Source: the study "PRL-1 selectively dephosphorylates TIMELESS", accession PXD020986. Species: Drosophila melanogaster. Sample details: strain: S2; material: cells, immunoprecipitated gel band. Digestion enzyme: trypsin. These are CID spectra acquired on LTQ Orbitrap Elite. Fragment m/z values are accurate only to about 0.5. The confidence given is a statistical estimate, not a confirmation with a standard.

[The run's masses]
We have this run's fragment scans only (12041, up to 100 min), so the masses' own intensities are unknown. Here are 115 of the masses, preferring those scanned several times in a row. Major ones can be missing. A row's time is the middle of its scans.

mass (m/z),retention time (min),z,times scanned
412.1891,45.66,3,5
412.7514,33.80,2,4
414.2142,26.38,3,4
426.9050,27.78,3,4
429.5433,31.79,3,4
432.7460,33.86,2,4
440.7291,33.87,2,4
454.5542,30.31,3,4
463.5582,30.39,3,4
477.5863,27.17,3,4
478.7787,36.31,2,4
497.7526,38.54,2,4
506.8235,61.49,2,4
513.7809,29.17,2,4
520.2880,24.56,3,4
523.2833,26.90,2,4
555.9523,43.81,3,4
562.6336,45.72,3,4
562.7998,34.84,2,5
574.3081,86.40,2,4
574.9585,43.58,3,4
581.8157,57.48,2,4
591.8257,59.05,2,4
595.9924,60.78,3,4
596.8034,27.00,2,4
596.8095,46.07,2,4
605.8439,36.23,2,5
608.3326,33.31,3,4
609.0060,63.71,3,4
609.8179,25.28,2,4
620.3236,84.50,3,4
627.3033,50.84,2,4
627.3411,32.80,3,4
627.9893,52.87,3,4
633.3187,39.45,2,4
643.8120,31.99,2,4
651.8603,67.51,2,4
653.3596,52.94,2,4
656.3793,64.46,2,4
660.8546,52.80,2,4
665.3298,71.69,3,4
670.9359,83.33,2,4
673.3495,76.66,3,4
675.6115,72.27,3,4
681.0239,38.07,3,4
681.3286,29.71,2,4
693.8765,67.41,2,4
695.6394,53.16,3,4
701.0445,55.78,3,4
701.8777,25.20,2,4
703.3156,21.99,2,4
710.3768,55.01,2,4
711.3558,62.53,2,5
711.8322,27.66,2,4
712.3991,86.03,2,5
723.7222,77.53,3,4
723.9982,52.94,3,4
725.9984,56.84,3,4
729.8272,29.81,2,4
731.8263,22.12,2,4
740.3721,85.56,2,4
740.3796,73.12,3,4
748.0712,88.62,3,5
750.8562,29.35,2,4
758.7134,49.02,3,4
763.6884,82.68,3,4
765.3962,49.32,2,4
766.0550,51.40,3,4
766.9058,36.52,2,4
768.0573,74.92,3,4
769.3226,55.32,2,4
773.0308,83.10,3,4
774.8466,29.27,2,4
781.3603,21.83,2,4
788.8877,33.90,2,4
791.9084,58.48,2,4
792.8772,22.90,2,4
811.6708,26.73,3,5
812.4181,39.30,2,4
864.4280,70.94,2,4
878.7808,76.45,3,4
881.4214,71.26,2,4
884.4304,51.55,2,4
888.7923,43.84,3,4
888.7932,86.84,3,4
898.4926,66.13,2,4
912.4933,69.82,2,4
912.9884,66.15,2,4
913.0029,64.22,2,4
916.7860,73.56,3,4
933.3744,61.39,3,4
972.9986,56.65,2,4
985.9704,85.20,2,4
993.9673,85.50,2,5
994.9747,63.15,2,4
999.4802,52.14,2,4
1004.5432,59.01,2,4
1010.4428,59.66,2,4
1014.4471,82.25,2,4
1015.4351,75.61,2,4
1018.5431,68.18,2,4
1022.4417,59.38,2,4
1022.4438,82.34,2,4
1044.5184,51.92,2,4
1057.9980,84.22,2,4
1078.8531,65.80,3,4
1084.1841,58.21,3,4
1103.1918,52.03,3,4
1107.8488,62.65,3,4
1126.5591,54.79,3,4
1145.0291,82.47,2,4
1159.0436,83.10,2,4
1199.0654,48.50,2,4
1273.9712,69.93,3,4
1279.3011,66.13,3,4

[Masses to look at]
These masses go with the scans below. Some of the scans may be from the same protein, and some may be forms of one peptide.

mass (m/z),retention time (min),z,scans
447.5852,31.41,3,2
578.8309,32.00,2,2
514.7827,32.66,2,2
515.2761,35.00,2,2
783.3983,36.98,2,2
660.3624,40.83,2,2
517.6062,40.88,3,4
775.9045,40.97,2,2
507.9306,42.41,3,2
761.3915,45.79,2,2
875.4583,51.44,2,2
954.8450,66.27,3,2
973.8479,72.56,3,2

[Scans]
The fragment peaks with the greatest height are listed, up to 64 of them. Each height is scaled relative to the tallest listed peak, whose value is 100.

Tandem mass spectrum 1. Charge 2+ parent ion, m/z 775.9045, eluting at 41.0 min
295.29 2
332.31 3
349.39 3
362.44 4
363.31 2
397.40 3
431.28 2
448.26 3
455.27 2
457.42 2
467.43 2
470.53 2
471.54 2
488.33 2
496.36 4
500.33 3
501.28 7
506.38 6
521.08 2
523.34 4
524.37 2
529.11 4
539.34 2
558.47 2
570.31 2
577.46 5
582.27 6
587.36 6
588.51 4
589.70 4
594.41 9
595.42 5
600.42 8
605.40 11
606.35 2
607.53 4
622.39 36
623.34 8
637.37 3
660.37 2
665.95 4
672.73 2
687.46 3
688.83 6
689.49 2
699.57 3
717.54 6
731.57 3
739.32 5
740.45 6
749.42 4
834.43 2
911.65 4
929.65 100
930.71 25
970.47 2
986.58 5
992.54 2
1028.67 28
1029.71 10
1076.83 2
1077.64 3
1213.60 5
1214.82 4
Annotation:
y3 362.44
y5 588.51
y6 717.54
y8 929.65
y9 1028.67
b4 523.34
b5 622.39
b7 834.43
y4-H2O 457.42
y6-H2O 699.57
y8-H2O 911.65
b5-NH3 605.40
a5 594.41
b5-NH3 iso1 606.35
b5 iso1 623.34
y8 iso1 930.71
y9 iso1 1029.71
Ranking:
  SSYK(cam)VPDEILSQK	80%
  (cam)-SSYKVPDEILSQK	5%
Protein: Period circadian protein (per, P07663)

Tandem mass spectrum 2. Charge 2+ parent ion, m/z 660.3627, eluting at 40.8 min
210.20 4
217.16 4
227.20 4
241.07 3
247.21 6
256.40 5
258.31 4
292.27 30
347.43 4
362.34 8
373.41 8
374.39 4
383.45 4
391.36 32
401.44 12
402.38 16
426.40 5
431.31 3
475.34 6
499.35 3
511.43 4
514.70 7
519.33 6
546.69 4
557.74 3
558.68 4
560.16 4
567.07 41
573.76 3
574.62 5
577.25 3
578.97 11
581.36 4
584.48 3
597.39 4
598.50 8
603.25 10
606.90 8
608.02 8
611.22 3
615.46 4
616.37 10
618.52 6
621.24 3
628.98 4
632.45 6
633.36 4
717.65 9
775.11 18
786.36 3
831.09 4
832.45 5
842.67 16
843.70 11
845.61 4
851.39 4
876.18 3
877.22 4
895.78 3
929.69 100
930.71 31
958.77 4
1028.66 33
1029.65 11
Annotation:
y3 362.34
y4 475.34
y6 717.65
y7 832.45
y8 929.69
y9 1028.66
y10++ 578.97
b2 292.27
b3 391.36
b7 845.61
b8 958.77
y2-NH3 258.31
b3-H2O 373.41
y8 iso1 930.71
y9 iso1 1029.65
Ranking:
  YKVPDEILSQK	99%
Protein: Period circadian protein (per, P07663)

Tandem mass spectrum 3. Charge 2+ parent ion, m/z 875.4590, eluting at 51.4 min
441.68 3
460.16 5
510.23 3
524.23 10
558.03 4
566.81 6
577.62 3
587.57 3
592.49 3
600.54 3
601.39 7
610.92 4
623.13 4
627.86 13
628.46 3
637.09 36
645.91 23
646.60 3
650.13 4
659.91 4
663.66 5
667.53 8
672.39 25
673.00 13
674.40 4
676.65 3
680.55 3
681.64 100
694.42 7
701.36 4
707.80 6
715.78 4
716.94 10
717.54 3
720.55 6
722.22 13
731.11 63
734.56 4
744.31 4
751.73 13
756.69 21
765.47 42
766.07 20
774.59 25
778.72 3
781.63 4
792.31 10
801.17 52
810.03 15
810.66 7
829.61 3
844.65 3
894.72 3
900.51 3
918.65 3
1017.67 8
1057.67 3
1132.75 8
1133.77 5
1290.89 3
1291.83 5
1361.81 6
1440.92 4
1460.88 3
Annotation:
y15 1440.92
y16++ 756.69
b7 694.42
b8 781.63
b9 918.65
b10 1017.67
b11 1132.75
b13 1290.89
b13++ 645.91
b14 1361.81
b14++ 681.64
b15 1460.88
b15++ 731.11
b16++ 774.59
b17++ 810.03
y7-H2O 600.54
b7-H2O 676.65
b9-H2O 900.51
b13-H2O++ 637.09
b16-H2O++ 765.47
b17-H2O++ 801.17
b11 iso1 1133.77
Ranking:
  HTATGIISHVDSAAVSAL	99%
Protein: Period circadian protein (per, P07663)

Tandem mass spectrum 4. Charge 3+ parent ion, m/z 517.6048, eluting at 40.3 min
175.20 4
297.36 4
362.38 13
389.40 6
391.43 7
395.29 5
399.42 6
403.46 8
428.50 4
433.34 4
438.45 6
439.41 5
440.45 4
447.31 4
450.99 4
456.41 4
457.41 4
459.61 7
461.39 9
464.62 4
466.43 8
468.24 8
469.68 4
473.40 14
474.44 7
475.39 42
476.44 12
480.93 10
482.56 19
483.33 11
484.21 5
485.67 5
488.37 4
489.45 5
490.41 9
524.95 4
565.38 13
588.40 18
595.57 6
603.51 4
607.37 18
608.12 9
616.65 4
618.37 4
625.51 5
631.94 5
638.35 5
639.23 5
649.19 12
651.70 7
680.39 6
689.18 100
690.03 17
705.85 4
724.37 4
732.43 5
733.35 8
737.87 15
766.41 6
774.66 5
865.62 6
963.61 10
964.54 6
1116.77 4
Annotation:
y3 362.38
y4 475.39
y5 588.40
y6 774.66
y10++ 607.37
y11++ 689.18
y12++ 732.43
b2 175.20
b4 466.43
b5 565.38
b7++ 389.40
b8 963.61
b8++ 482.56
b10++ 595.57
y4-H2O 457.41
b8-H2O++ 473.40
y4 iso1 476.44
b8 iso1 964.54
Ranking:
  SSYKVPDE(cam)ILSQK	75%
  SSYKVPD(cam)EILSQK	15%
Protein: Period circadian protein (per, P07663)

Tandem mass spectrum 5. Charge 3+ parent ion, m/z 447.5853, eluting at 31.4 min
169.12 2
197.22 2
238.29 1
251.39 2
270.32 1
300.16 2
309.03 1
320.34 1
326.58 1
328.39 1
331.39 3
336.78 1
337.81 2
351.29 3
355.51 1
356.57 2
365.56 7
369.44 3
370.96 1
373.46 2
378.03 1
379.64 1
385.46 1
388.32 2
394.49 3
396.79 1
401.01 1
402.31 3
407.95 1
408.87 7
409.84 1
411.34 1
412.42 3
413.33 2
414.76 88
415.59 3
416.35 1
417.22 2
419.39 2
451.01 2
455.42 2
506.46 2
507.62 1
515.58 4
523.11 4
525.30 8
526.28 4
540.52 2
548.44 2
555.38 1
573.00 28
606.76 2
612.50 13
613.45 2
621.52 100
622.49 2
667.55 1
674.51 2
Annotation:
y3 331.39
y7++ 394.49
y8++ 451.01
y9++ 515.58
y10++ 573.00
y11++ 621.52
y11+++ 414.76
y11-H2O++ 612.50
Ranking:
  VPDEILSQKSPK	95%
Protein: Period circadian protein (per, P07663)

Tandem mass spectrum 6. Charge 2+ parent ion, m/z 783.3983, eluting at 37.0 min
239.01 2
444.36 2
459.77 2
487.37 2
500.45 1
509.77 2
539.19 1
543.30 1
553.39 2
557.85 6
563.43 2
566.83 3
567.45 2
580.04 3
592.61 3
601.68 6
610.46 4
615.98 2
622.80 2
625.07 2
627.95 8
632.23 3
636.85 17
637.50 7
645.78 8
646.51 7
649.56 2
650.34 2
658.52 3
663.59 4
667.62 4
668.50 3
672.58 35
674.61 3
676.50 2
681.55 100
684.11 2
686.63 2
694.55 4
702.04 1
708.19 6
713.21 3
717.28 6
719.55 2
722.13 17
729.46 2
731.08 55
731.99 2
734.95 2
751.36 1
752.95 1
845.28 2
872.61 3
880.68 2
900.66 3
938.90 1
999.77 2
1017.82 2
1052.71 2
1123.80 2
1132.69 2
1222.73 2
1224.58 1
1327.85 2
Against scan 3, this peptide measures about 184.12 Da lighter. Recurring here: scan 3's b7, b11, b13++, b14++ and b15++.
Annotation:
y9 872.61
y14 1327.85
b7 694.55
b11 1132.69
b13++ 645.78
b14++ 681.55
b15++ 731.08
b7-H2O 676.50
b9-H2O 900.66
b13-H2O++ 636.85
b14-H2O++ 672.58
b15-H2O++ 722.13
Ranking:
  HTATGIISHVDSAAVS	99%
Protein: Period circadian protein (per, P07663)

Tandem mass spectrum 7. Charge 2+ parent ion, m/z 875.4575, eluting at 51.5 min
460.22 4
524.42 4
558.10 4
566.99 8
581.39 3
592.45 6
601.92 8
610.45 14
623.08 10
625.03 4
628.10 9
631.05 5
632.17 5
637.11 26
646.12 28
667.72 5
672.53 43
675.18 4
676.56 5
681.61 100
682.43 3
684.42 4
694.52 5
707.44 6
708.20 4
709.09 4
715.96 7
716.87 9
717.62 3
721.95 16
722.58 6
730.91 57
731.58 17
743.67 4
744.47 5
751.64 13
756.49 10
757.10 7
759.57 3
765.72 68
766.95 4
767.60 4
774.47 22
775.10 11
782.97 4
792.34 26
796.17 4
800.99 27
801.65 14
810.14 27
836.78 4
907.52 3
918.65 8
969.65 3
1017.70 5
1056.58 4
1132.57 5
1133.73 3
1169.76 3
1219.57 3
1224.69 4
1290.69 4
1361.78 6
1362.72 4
The same precursor as scan 3 and at about the same time. The peaks in common include that scan's b13, b13++, b14, b14++, b15++, b16++, b17++ and y16++.
Annotation:
y5 460.22
y11 1056.58
y12 1169.76
y16++ 756.49
b6 581.39
b7 694.52
b9 918.65
b10 1017.70
b11 1132.57
b11++ 566.99
b12 1219.57
b12++ 610.45
b13 1290.69
b13++ 646.12
b14 1361.78
b14++ 681.61
b15++ 730.91
b16++ 774.47
b17++ 810.14
b14-H2O++ 672.53
b11 iso1 1133.73
b14 iso1 1362.72
Ranking:
  HTATGIISHVDSAAVSAL	99%
Protein: Period circadian protein (per, P07663)

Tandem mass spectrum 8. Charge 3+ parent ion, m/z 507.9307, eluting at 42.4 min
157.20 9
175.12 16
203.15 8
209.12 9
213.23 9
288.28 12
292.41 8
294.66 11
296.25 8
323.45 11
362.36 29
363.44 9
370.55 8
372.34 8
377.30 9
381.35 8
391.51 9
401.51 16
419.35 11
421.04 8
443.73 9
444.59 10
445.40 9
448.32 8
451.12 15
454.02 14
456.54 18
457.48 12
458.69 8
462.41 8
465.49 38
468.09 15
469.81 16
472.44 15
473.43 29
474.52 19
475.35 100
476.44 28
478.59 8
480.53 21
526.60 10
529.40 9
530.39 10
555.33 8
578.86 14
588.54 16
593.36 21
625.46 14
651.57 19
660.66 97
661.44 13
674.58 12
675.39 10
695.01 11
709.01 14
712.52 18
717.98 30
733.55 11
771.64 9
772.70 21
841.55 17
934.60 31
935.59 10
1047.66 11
Against scan 2, this peptide measures about 202.06 Da heavier. The peaks in common include scan 2's y3, y4 and y10++. Shifted by that mass: scan 2's b3 to 593.36 (b5 here), b7 to 1047.66 (b9 here).
Annotation:
y3 362.36
y4 475.35
y5 588.54
y8++ 465.49
y10++ 578.86
y11++ 660.66
y12++ 717.98
b2 203.15
b5 593.36
b8 934.60
b8++ 468.09
b9 1047.66
a2 175.12
y3 iso1 363.44
y4 iso1 476.44
b8 iso1 935.59
Ranking:
  SS(fo)YKVPDEILSQK	65%
  S(fo)SYKVPDEILSQK	15%
  (fo)-SSYKVPDEILSQK	10%
Protein: Period circadian protein (per, P07663)

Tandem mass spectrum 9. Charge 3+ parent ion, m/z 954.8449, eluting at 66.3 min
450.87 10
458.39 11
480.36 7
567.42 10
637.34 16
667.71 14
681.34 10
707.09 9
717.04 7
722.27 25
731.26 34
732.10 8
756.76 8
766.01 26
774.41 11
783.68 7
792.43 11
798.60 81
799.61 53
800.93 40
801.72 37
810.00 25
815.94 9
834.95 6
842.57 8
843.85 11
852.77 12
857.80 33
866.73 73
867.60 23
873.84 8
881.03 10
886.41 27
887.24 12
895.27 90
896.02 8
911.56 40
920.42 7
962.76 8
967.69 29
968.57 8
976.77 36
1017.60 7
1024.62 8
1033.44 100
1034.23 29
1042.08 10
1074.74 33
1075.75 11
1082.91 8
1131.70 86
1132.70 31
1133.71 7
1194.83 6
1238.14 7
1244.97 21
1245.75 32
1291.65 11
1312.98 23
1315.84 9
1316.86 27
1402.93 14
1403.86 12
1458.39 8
Compared with scan 3, the neutral mass is about 1112.61 Da heavier. The peaks in common include that scan's b10, b14++, b15++, b16++ and b17++. Moved by the same mass, divided by the ion's charge: that scan's y16++ to 1312.98 (y26++ here).
Annotation:
y4 458.39
y7 798.60
y8 911.56
y9 1074.74
y10 1131.70
y12 1315.84
y13 1402.93
y26++ 1312.98
b10 1017.60
b14++ 681.34
b15++ 731.26
b16++ 774.41
b17++ 810.00
b18++ 866.73
b19++ 895.27
b20++ 976.77
b21++ 1033.44
b20-H2O++ 967.69
y7 iso1 799.61
y9 iso1 1075.75
y13 iso1 1403.86
Ranking:
  HTATGIISHVDSAAVSALGYLPQDLIGR	90%
Protein: Period circadian protein (per, P07663)

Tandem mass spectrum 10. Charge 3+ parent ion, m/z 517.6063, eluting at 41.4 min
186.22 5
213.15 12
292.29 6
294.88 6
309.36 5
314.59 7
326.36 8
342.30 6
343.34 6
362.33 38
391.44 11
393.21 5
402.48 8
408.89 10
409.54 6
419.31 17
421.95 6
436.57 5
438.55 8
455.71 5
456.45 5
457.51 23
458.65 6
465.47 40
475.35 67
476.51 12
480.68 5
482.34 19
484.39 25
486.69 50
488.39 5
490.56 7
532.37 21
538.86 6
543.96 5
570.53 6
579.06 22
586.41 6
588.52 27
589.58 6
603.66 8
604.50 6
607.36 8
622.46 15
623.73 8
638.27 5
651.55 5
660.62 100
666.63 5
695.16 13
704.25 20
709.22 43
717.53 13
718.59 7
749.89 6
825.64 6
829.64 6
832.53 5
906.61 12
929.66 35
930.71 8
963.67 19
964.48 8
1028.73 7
Compared with scan 2, the neutral mass is about 231.09 Da heavier. Recurring here: scan 2's y3, y4, y6, y7, y8, y9 and y10++. Shifted by that mass: that scan's b3 to 622.46 (b5 here).
Annotation:
y3 362.33
y4 475.35
y5 588.52
y5++ 294.88
y6 717.53
y7 832.53
y8 929.66
y8++ 465.47
y9 1028.73
y10++ 579.06
y11++ 660.62
y12++ 704.25
b5 622.46
b8 963.67
b8++ 482.34
b9++ 538.86
y12-H2O++ 695.16
b7-H2O++ 408.89
y4 iso1 476.51
y5 iso1 589.58
y6 iso1 718.59
y8 iso1 930.71
b8 iso1 964.48
Ranking:
  (cam)-SSYKVPDEILSQK	70%
  SSYK(cam)VPDEILSQK	5%
Protein: Period circadian protein (per, P07663), if the peptide is right

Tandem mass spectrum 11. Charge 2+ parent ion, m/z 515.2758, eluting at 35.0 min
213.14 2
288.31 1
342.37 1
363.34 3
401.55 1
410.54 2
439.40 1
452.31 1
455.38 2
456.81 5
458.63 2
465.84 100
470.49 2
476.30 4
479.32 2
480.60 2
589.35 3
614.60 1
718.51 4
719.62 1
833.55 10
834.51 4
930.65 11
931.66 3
Annotation:
y3 363.34
y4 476.30
y5 589.35
y6 718.51
y7 833.55
y8 930.65
y8++ 465.84
y8-H2O++ 456.81
y6 iso1 719.62
y7 iso1 834.51
y8 iso1 931.66
Ranking:
  VPDEILSQ(deam)K	95%
Protein: Period circadian protein (per, P07663)

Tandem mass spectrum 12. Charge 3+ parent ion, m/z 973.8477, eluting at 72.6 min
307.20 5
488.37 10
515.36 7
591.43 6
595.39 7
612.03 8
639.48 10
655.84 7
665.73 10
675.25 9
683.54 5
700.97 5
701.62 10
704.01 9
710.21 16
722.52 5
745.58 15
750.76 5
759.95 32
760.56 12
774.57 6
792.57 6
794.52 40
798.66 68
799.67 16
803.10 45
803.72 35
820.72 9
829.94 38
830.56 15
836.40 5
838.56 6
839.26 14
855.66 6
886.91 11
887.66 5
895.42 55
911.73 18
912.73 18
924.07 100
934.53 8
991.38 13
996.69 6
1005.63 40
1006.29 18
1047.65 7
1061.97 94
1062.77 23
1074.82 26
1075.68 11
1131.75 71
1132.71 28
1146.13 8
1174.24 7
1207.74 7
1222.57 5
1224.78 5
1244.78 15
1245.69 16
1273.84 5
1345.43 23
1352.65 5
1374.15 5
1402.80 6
Annotation:
y6 701.62
y7 798.66
y8 911.73
y9 1074.82
y10 1131.75
y11 1244.78
y13 1402.80
b9++ 488.37
b11++ 595.39
b14++ 710.21
b16++ 803.10
b17++ 838.56
b18++ 895.42
b21++ 1061.97
b23++ 1174.24
y6-H2O 683.54
b15-H2O++ 750.76
y7 iso1 799.67
y9 iso1 1075.68
y10 iso1 1132.71
Ranking:
  HTATGIISH(cam)VDSAAVSALGYLPQDLIGR	15%
  H(cam)TATGIISHVDSAAVSALGYLPQDLIGR	10%
  (cam)-HTATGIISHVDSAAVSALGYLPQDLIGR	5%
Protein: Period circadian protein (per, P07663), if the peptide is right

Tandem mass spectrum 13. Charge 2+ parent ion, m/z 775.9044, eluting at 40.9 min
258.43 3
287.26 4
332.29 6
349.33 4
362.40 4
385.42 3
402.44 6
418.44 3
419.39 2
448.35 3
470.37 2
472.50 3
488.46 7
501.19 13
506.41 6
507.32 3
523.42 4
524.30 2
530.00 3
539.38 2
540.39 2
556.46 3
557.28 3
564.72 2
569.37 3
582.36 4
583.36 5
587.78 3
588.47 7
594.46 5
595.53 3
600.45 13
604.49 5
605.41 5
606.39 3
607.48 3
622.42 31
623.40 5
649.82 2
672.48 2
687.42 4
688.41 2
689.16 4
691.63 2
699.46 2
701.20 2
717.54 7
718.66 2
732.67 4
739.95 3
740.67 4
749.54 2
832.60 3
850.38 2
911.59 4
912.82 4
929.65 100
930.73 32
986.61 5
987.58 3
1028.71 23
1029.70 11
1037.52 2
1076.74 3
Annotation: no ion series assigned
Ranking: unassigned

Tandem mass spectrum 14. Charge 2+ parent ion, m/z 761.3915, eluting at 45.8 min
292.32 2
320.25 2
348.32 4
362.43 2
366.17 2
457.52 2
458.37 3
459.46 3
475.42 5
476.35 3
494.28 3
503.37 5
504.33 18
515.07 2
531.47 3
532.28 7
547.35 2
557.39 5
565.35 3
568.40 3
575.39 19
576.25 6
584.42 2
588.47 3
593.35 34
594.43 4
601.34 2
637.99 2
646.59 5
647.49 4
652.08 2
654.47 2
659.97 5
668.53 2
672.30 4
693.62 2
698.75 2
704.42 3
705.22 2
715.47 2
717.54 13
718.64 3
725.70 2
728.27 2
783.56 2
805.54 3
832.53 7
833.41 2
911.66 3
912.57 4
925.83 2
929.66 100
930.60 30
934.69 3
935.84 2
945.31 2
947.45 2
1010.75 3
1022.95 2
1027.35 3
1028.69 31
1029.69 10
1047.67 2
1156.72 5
Annotation:
y3 362.43
y4 475.42
y5 588.47
y6 717.54
y7 832.53
y8 929.66
y9 1028.69
y10 1156.72
b3 366.17
b4 494.28
b5 593.35
b7 805.54
b9 1047.67
y4-NH3 458.37
y8-H2O 911.66
y8-NH3 912.57
y9-H2O 1010.75
b3-H2O 348.32
b5-H2O 575.39
a5 565.35
b5-H2O iso1 576.25
b5 iso1 594.43
y6 iso1 718.64
y7 iso1 833.41
y8 iso1 930.60
y9 iso1 1029.69
Ranking:
  (fo)-SSYKVPDEILSQK	30%
  S(fo)SYKVPDEILSQK	30%
  SS(fo)YKVPDEILSQK	30%
Protein: Period circadian protein (per, P07663)

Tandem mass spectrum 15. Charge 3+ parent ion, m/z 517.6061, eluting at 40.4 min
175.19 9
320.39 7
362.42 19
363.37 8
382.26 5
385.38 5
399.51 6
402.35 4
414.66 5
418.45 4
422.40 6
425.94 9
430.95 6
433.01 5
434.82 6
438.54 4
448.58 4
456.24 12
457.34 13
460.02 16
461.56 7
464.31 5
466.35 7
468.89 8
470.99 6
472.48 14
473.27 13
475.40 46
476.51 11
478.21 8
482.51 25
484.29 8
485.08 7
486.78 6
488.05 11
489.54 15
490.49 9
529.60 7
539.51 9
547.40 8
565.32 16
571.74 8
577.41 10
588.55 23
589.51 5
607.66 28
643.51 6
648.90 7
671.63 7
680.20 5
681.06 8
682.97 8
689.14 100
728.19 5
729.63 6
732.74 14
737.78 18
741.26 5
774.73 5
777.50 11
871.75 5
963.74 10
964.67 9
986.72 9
Annotation:
y3 362.42
y4 475.40
y5 588.55
y6 774.73
y8 986.72
y10++ 607.66
y11++ 689.14
y11+++ 460.02
y12++ 732.74
b2 175.19
b4 466.35
b5 565.32
b7 777.50
b8 963.74
b8++ 482.51
y4-H2O 457.34
b5-H2O 547.40
y4 iso1 476.51
y5 iso1 589.51
Ranking:
  SSYKVPDE(cam)ILSQK	70%
  SSYKVPD(cam)EILSQK	15%
Protein: Period circadian protein (per, P07663)

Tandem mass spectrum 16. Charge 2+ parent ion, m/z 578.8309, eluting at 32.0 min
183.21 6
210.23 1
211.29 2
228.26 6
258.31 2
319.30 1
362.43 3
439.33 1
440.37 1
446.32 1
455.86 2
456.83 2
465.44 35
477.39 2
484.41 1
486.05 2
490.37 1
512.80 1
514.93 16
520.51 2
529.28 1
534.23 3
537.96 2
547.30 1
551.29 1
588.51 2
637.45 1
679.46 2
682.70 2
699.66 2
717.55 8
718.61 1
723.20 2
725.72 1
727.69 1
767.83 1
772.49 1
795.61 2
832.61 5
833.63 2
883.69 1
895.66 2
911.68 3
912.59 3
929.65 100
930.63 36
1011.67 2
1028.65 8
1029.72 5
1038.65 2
Compared with scan 2, this peptide measures about 163.06 Da lighter. The peaks in common include scan 2's y3, y6, y7, y8 and y9. Moved by the same mass: scan 2's b3 to 228.26 (b2 here), b7 to 682.70 (b6 here), b8 to 795.61 (b7 here).
Annotation:
y3 362.43
y5 588.51
y6 717.55
y7 832.61
y8 929.65
y8++ 465.44
y9 1028.65
y9++ 514.93
b2 228.26
b6 682.70
b7 795.61
y2-NH3 258.31
y8-H2O 911.68
y8-NH3 912.59
b2-NH3 211.29
y6 iso1 718.61
y7 iso1 833.63
y8 iso1 930.63
y9 iso1 1029.72
Ranking:
  KVPDEILSQK	99%
Protein: Period circadian protein (per, P07663)

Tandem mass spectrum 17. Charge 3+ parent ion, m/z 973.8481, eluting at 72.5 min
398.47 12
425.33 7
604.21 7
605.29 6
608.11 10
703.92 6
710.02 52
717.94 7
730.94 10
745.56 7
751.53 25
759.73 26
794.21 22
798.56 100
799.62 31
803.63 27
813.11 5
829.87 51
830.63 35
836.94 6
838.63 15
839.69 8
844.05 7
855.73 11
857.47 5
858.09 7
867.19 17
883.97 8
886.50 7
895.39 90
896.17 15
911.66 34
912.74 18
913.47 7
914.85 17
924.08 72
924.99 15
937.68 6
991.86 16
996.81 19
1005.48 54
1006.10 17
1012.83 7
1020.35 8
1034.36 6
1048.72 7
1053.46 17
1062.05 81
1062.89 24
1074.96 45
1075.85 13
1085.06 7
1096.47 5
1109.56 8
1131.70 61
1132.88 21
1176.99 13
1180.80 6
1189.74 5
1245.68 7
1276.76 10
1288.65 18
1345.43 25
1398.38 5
Annotation:
y7 798.56
y8 911.66
y10 1131.70
y21++ 1085.06
b11 1189.74
b12 1276.76
b14++ 710.02
b15++ 759.73
b18++ 895.39
b20++ 1005.48
b21++ 1062.05
b25++ 1288.65
b16-H2O++ 794.21
b7 or y14++ 751.53
b8 or b17++ 838.63
b19-H2O++ or y18-H2O++ 914.85
y7 iso1 799.62
y8 iso1 912.74
y10 iso1 1132.88
Ranking:
  H(cam)TATGIISHVDSAAVSALGYLPQDLIGR	20%
  (cam)-HTATGIISHVDSAAVSALGYLPQDLIGR	10%
  HTATGIISH(cam)VDSAAVSALGYLPQDLIGR	5%
Protein: Period circadian protein (per, P07663), if the peptide is right

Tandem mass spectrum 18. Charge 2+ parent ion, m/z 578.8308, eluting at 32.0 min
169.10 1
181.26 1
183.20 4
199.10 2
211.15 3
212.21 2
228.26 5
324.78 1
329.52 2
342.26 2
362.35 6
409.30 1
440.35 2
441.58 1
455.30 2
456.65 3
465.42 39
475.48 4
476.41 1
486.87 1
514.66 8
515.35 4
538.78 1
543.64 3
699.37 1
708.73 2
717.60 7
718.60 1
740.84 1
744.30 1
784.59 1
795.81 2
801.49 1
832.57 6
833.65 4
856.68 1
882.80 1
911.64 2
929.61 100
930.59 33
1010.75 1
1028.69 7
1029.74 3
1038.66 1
Same precursor as scan 16 and at about the same time. Shared peaks include scan 16's b2, y3, y6, y7, y8, y8++, y9 and y9++.
Annotation:
y3 362.35
y4 475.48
y6 717.60
y7 832.57
y8 929.61
y8++ 465.42
y9 1028.69
y9++ 514.66
b2 228.26
b4 440.35
b2-NH3 211.15
y4 iso1 476.41
y6 iso1 718.60
y7 iso1 833.65
y8 iso1 930.59
y9 iso1 1029.74
Ranking:
  KVPDEILSQK	99%
Protein: Period circadian protein (per, P07663)

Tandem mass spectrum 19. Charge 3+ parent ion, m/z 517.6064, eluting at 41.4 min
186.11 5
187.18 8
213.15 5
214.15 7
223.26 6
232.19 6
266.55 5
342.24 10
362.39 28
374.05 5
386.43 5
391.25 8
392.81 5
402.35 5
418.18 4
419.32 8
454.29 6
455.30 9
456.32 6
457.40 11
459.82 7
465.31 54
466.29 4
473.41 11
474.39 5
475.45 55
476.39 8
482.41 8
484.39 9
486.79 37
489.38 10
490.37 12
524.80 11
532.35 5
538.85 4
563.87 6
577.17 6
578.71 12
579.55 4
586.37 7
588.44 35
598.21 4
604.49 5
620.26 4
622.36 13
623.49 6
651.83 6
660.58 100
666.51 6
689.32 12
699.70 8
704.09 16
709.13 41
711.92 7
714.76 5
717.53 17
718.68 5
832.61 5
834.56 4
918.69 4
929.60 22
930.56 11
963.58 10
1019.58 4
Relative to scan 2, the neutral mass is about 231.09 Da heavier. Shared peaks include that scan's y3, y4, y6, y7 and y8. Shifted by that mass: scan 2's b3 to 622.36 (b5 here).
Annotation:
y3 362.39
y4 475.45
y5 588.44
y6 717.53
y7 832.61
y8 929.60
y8++ 465.31
y11++ 660.58
y12++ 704.09
b2 232.19
b5 622.36
b7 834.56
b8 963.58
b8++ 482.41
b9++ 538.85
y4-H2O 457.40
b2-H2O 214.15
b5-H2O 604.49
b8-H2O++ 473.41
y4 iso1 476.39
b5 iso1 623.49
y6 iso1 718.68
y8 iso1 930.56
Ranking:
  (cam)-SSYKVPDEILSQK	75%
Protein: Period circadian protein (per, P07663), if the peptide is right

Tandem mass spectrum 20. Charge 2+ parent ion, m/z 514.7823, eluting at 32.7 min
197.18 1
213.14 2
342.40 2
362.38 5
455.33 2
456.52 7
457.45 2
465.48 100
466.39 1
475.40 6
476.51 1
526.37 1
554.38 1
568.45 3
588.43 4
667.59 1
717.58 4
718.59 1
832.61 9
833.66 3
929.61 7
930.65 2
Against scan 18, the neutral mass is about 128.10 Da lighter. The peaks in common include that scan's y3, y4, y6, y7, y8 and y8++.
Annotation:
y3 362.38
y4 475.40
y5 588.43
y6 717.58
y7 832.61
y8 929.61
y8++ 465.48
b5 554.38
y8-H2O++ 456.52
y4 iso1 476.51
y6 iso1 718.59
y7 iso1 833.66
y8 iso1 930.65
Ranking:
  VPDEILSQK	99%
Protein: Period circadian protein (per, P07663)

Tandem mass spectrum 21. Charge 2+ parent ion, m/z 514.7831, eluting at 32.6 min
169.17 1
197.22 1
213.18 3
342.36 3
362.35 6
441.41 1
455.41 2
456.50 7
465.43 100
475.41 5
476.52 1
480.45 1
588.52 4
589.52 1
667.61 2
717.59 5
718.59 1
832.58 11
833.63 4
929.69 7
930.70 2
Same precursor as scan 20 and at about the same time. The peaks in common include that scan's y3, y4, y5, y6, y7, y8 and y8++.
Annotation:
y3 362.35
y4 475.41
y5 588.52
y6 717.59
y7 832.58
y8 929.69
y8++ 465.43
b2 197.22
b4 441.41
y8-H2O++ 456.50
y4 iso1 476.52
y5 iso1 589.52
y6 iso1 718.59
y7 iso1 833.63
y8 iso1 930.70
Ranking:
  VPDEILSQK	99%
Protein: Period circadian protein (per, P07663)

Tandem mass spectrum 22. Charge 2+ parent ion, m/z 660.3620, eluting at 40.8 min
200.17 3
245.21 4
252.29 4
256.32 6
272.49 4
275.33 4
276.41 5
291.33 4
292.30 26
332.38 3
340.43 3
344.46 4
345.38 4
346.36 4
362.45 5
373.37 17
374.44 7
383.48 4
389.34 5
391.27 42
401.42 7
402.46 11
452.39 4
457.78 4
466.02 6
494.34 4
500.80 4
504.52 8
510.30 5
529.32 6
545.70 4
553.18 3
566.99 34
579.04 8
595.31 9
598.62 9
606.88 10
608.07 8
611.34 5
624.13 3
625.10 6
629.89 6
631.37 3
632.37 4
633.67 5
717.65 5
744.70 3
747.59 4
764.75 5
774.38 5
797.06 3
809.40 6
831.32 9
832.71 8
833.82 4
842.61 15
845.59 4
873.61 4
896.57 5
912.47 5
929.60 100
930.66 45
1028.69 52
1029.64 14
Same precursor as scan 2 and at about the same time. The peaks in common include scan 2's b2, b3, b7, y3, y7, y8 and y9.
Annotation:
y3 362.45
y7 832.71
y8 929.60
y9 1028.69
b2 292.30
b3 391.27
b7 845.59
y3-NH3 345.38
b3-H2O 373.37
y7 iso1 833.82
y8 iso1 930.66
y9 iso1 1029.64
Ranking:
  YKVPDEILSQK	99%
Protein: Period circadian protein (per, P07663)

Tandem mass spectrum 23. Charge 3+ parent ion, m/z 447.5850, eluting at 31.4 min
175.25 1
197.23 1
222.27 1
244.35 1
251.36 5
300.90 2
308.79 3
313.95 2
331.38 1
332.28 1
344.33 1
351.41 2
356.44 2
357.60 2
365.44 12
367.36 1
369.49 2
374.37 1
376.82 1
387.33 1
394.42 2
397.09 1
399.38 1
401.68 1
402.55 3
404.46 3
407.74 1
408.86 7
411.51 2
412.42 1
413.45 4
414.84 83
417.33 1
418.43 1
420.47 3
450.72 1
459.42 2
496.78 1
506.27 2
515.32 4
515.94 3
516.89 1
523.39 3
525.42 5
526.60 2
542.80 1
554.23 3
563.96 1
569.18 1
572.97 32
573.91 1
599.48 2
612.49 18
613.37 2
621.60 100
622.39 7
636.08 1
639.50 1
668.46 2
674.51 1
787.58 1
Same precursor as scan 5 and at about the same time. Recurring here: scan 5's y9++, y10++, y11++ and y11+++.
Annotation:
y9++ 515.32
y10++ 572.97
y11++ 621.60
y11+++ 414.84
b5 554.23
y11-H2O++ 612.49
Ranking:
  VPDEILSQKSPK	99%
Protein: Period circadian protein (per, P07663)

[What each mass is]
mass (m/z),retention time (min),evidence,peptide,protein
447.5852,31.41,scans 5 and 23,VPDEILSQKSPK,per
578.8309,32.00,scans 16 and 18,KVPDEILSQK,per
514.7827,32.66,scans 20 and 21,VPDEILSQK,per
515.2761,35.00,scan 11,VPDEILSQ(deam)K,per
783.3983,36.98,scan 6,HTATGIISHVDSAAVS,per
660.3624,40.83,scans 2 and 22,YKVPDEILSQK,per
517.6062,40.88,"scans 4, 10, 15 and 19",(cam)-SSYKVPDEILSQK (uncertain),"per, if the peptide is right"
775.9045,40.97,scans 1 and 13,SSYK(cam)VPDEILSQK (site uncertain),per
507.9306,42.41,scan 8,SS(fo)YKVPDEILSQK (site uncertain),per
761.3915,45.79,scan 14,(fo)-SSYKVPDEILSQK (site uncertain),per
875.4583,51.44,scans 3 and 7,HTATGIISHVDSAAVSAL,per
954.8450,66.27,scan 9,HTATGIISHVDSAAVSALGYLPQDLIGR,per
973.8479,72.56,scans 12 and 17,H(cam)TATGIISHVDSAAVSALGYLPQDLIGR (only a guess),"per, if the peptide is right"

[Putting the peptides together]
- Scans 1, 2, 3, 4, 5, 6, 7, 8, 9, 11, 14, 15, 16, 18, 20, 21, 22 and 23: 8 peptides of Period circadian protein (per, P07663). These scans cover residues 375-390 and 395-422 of its 1224 residues. Scans 10, 12, 17 and 19 may belong here too.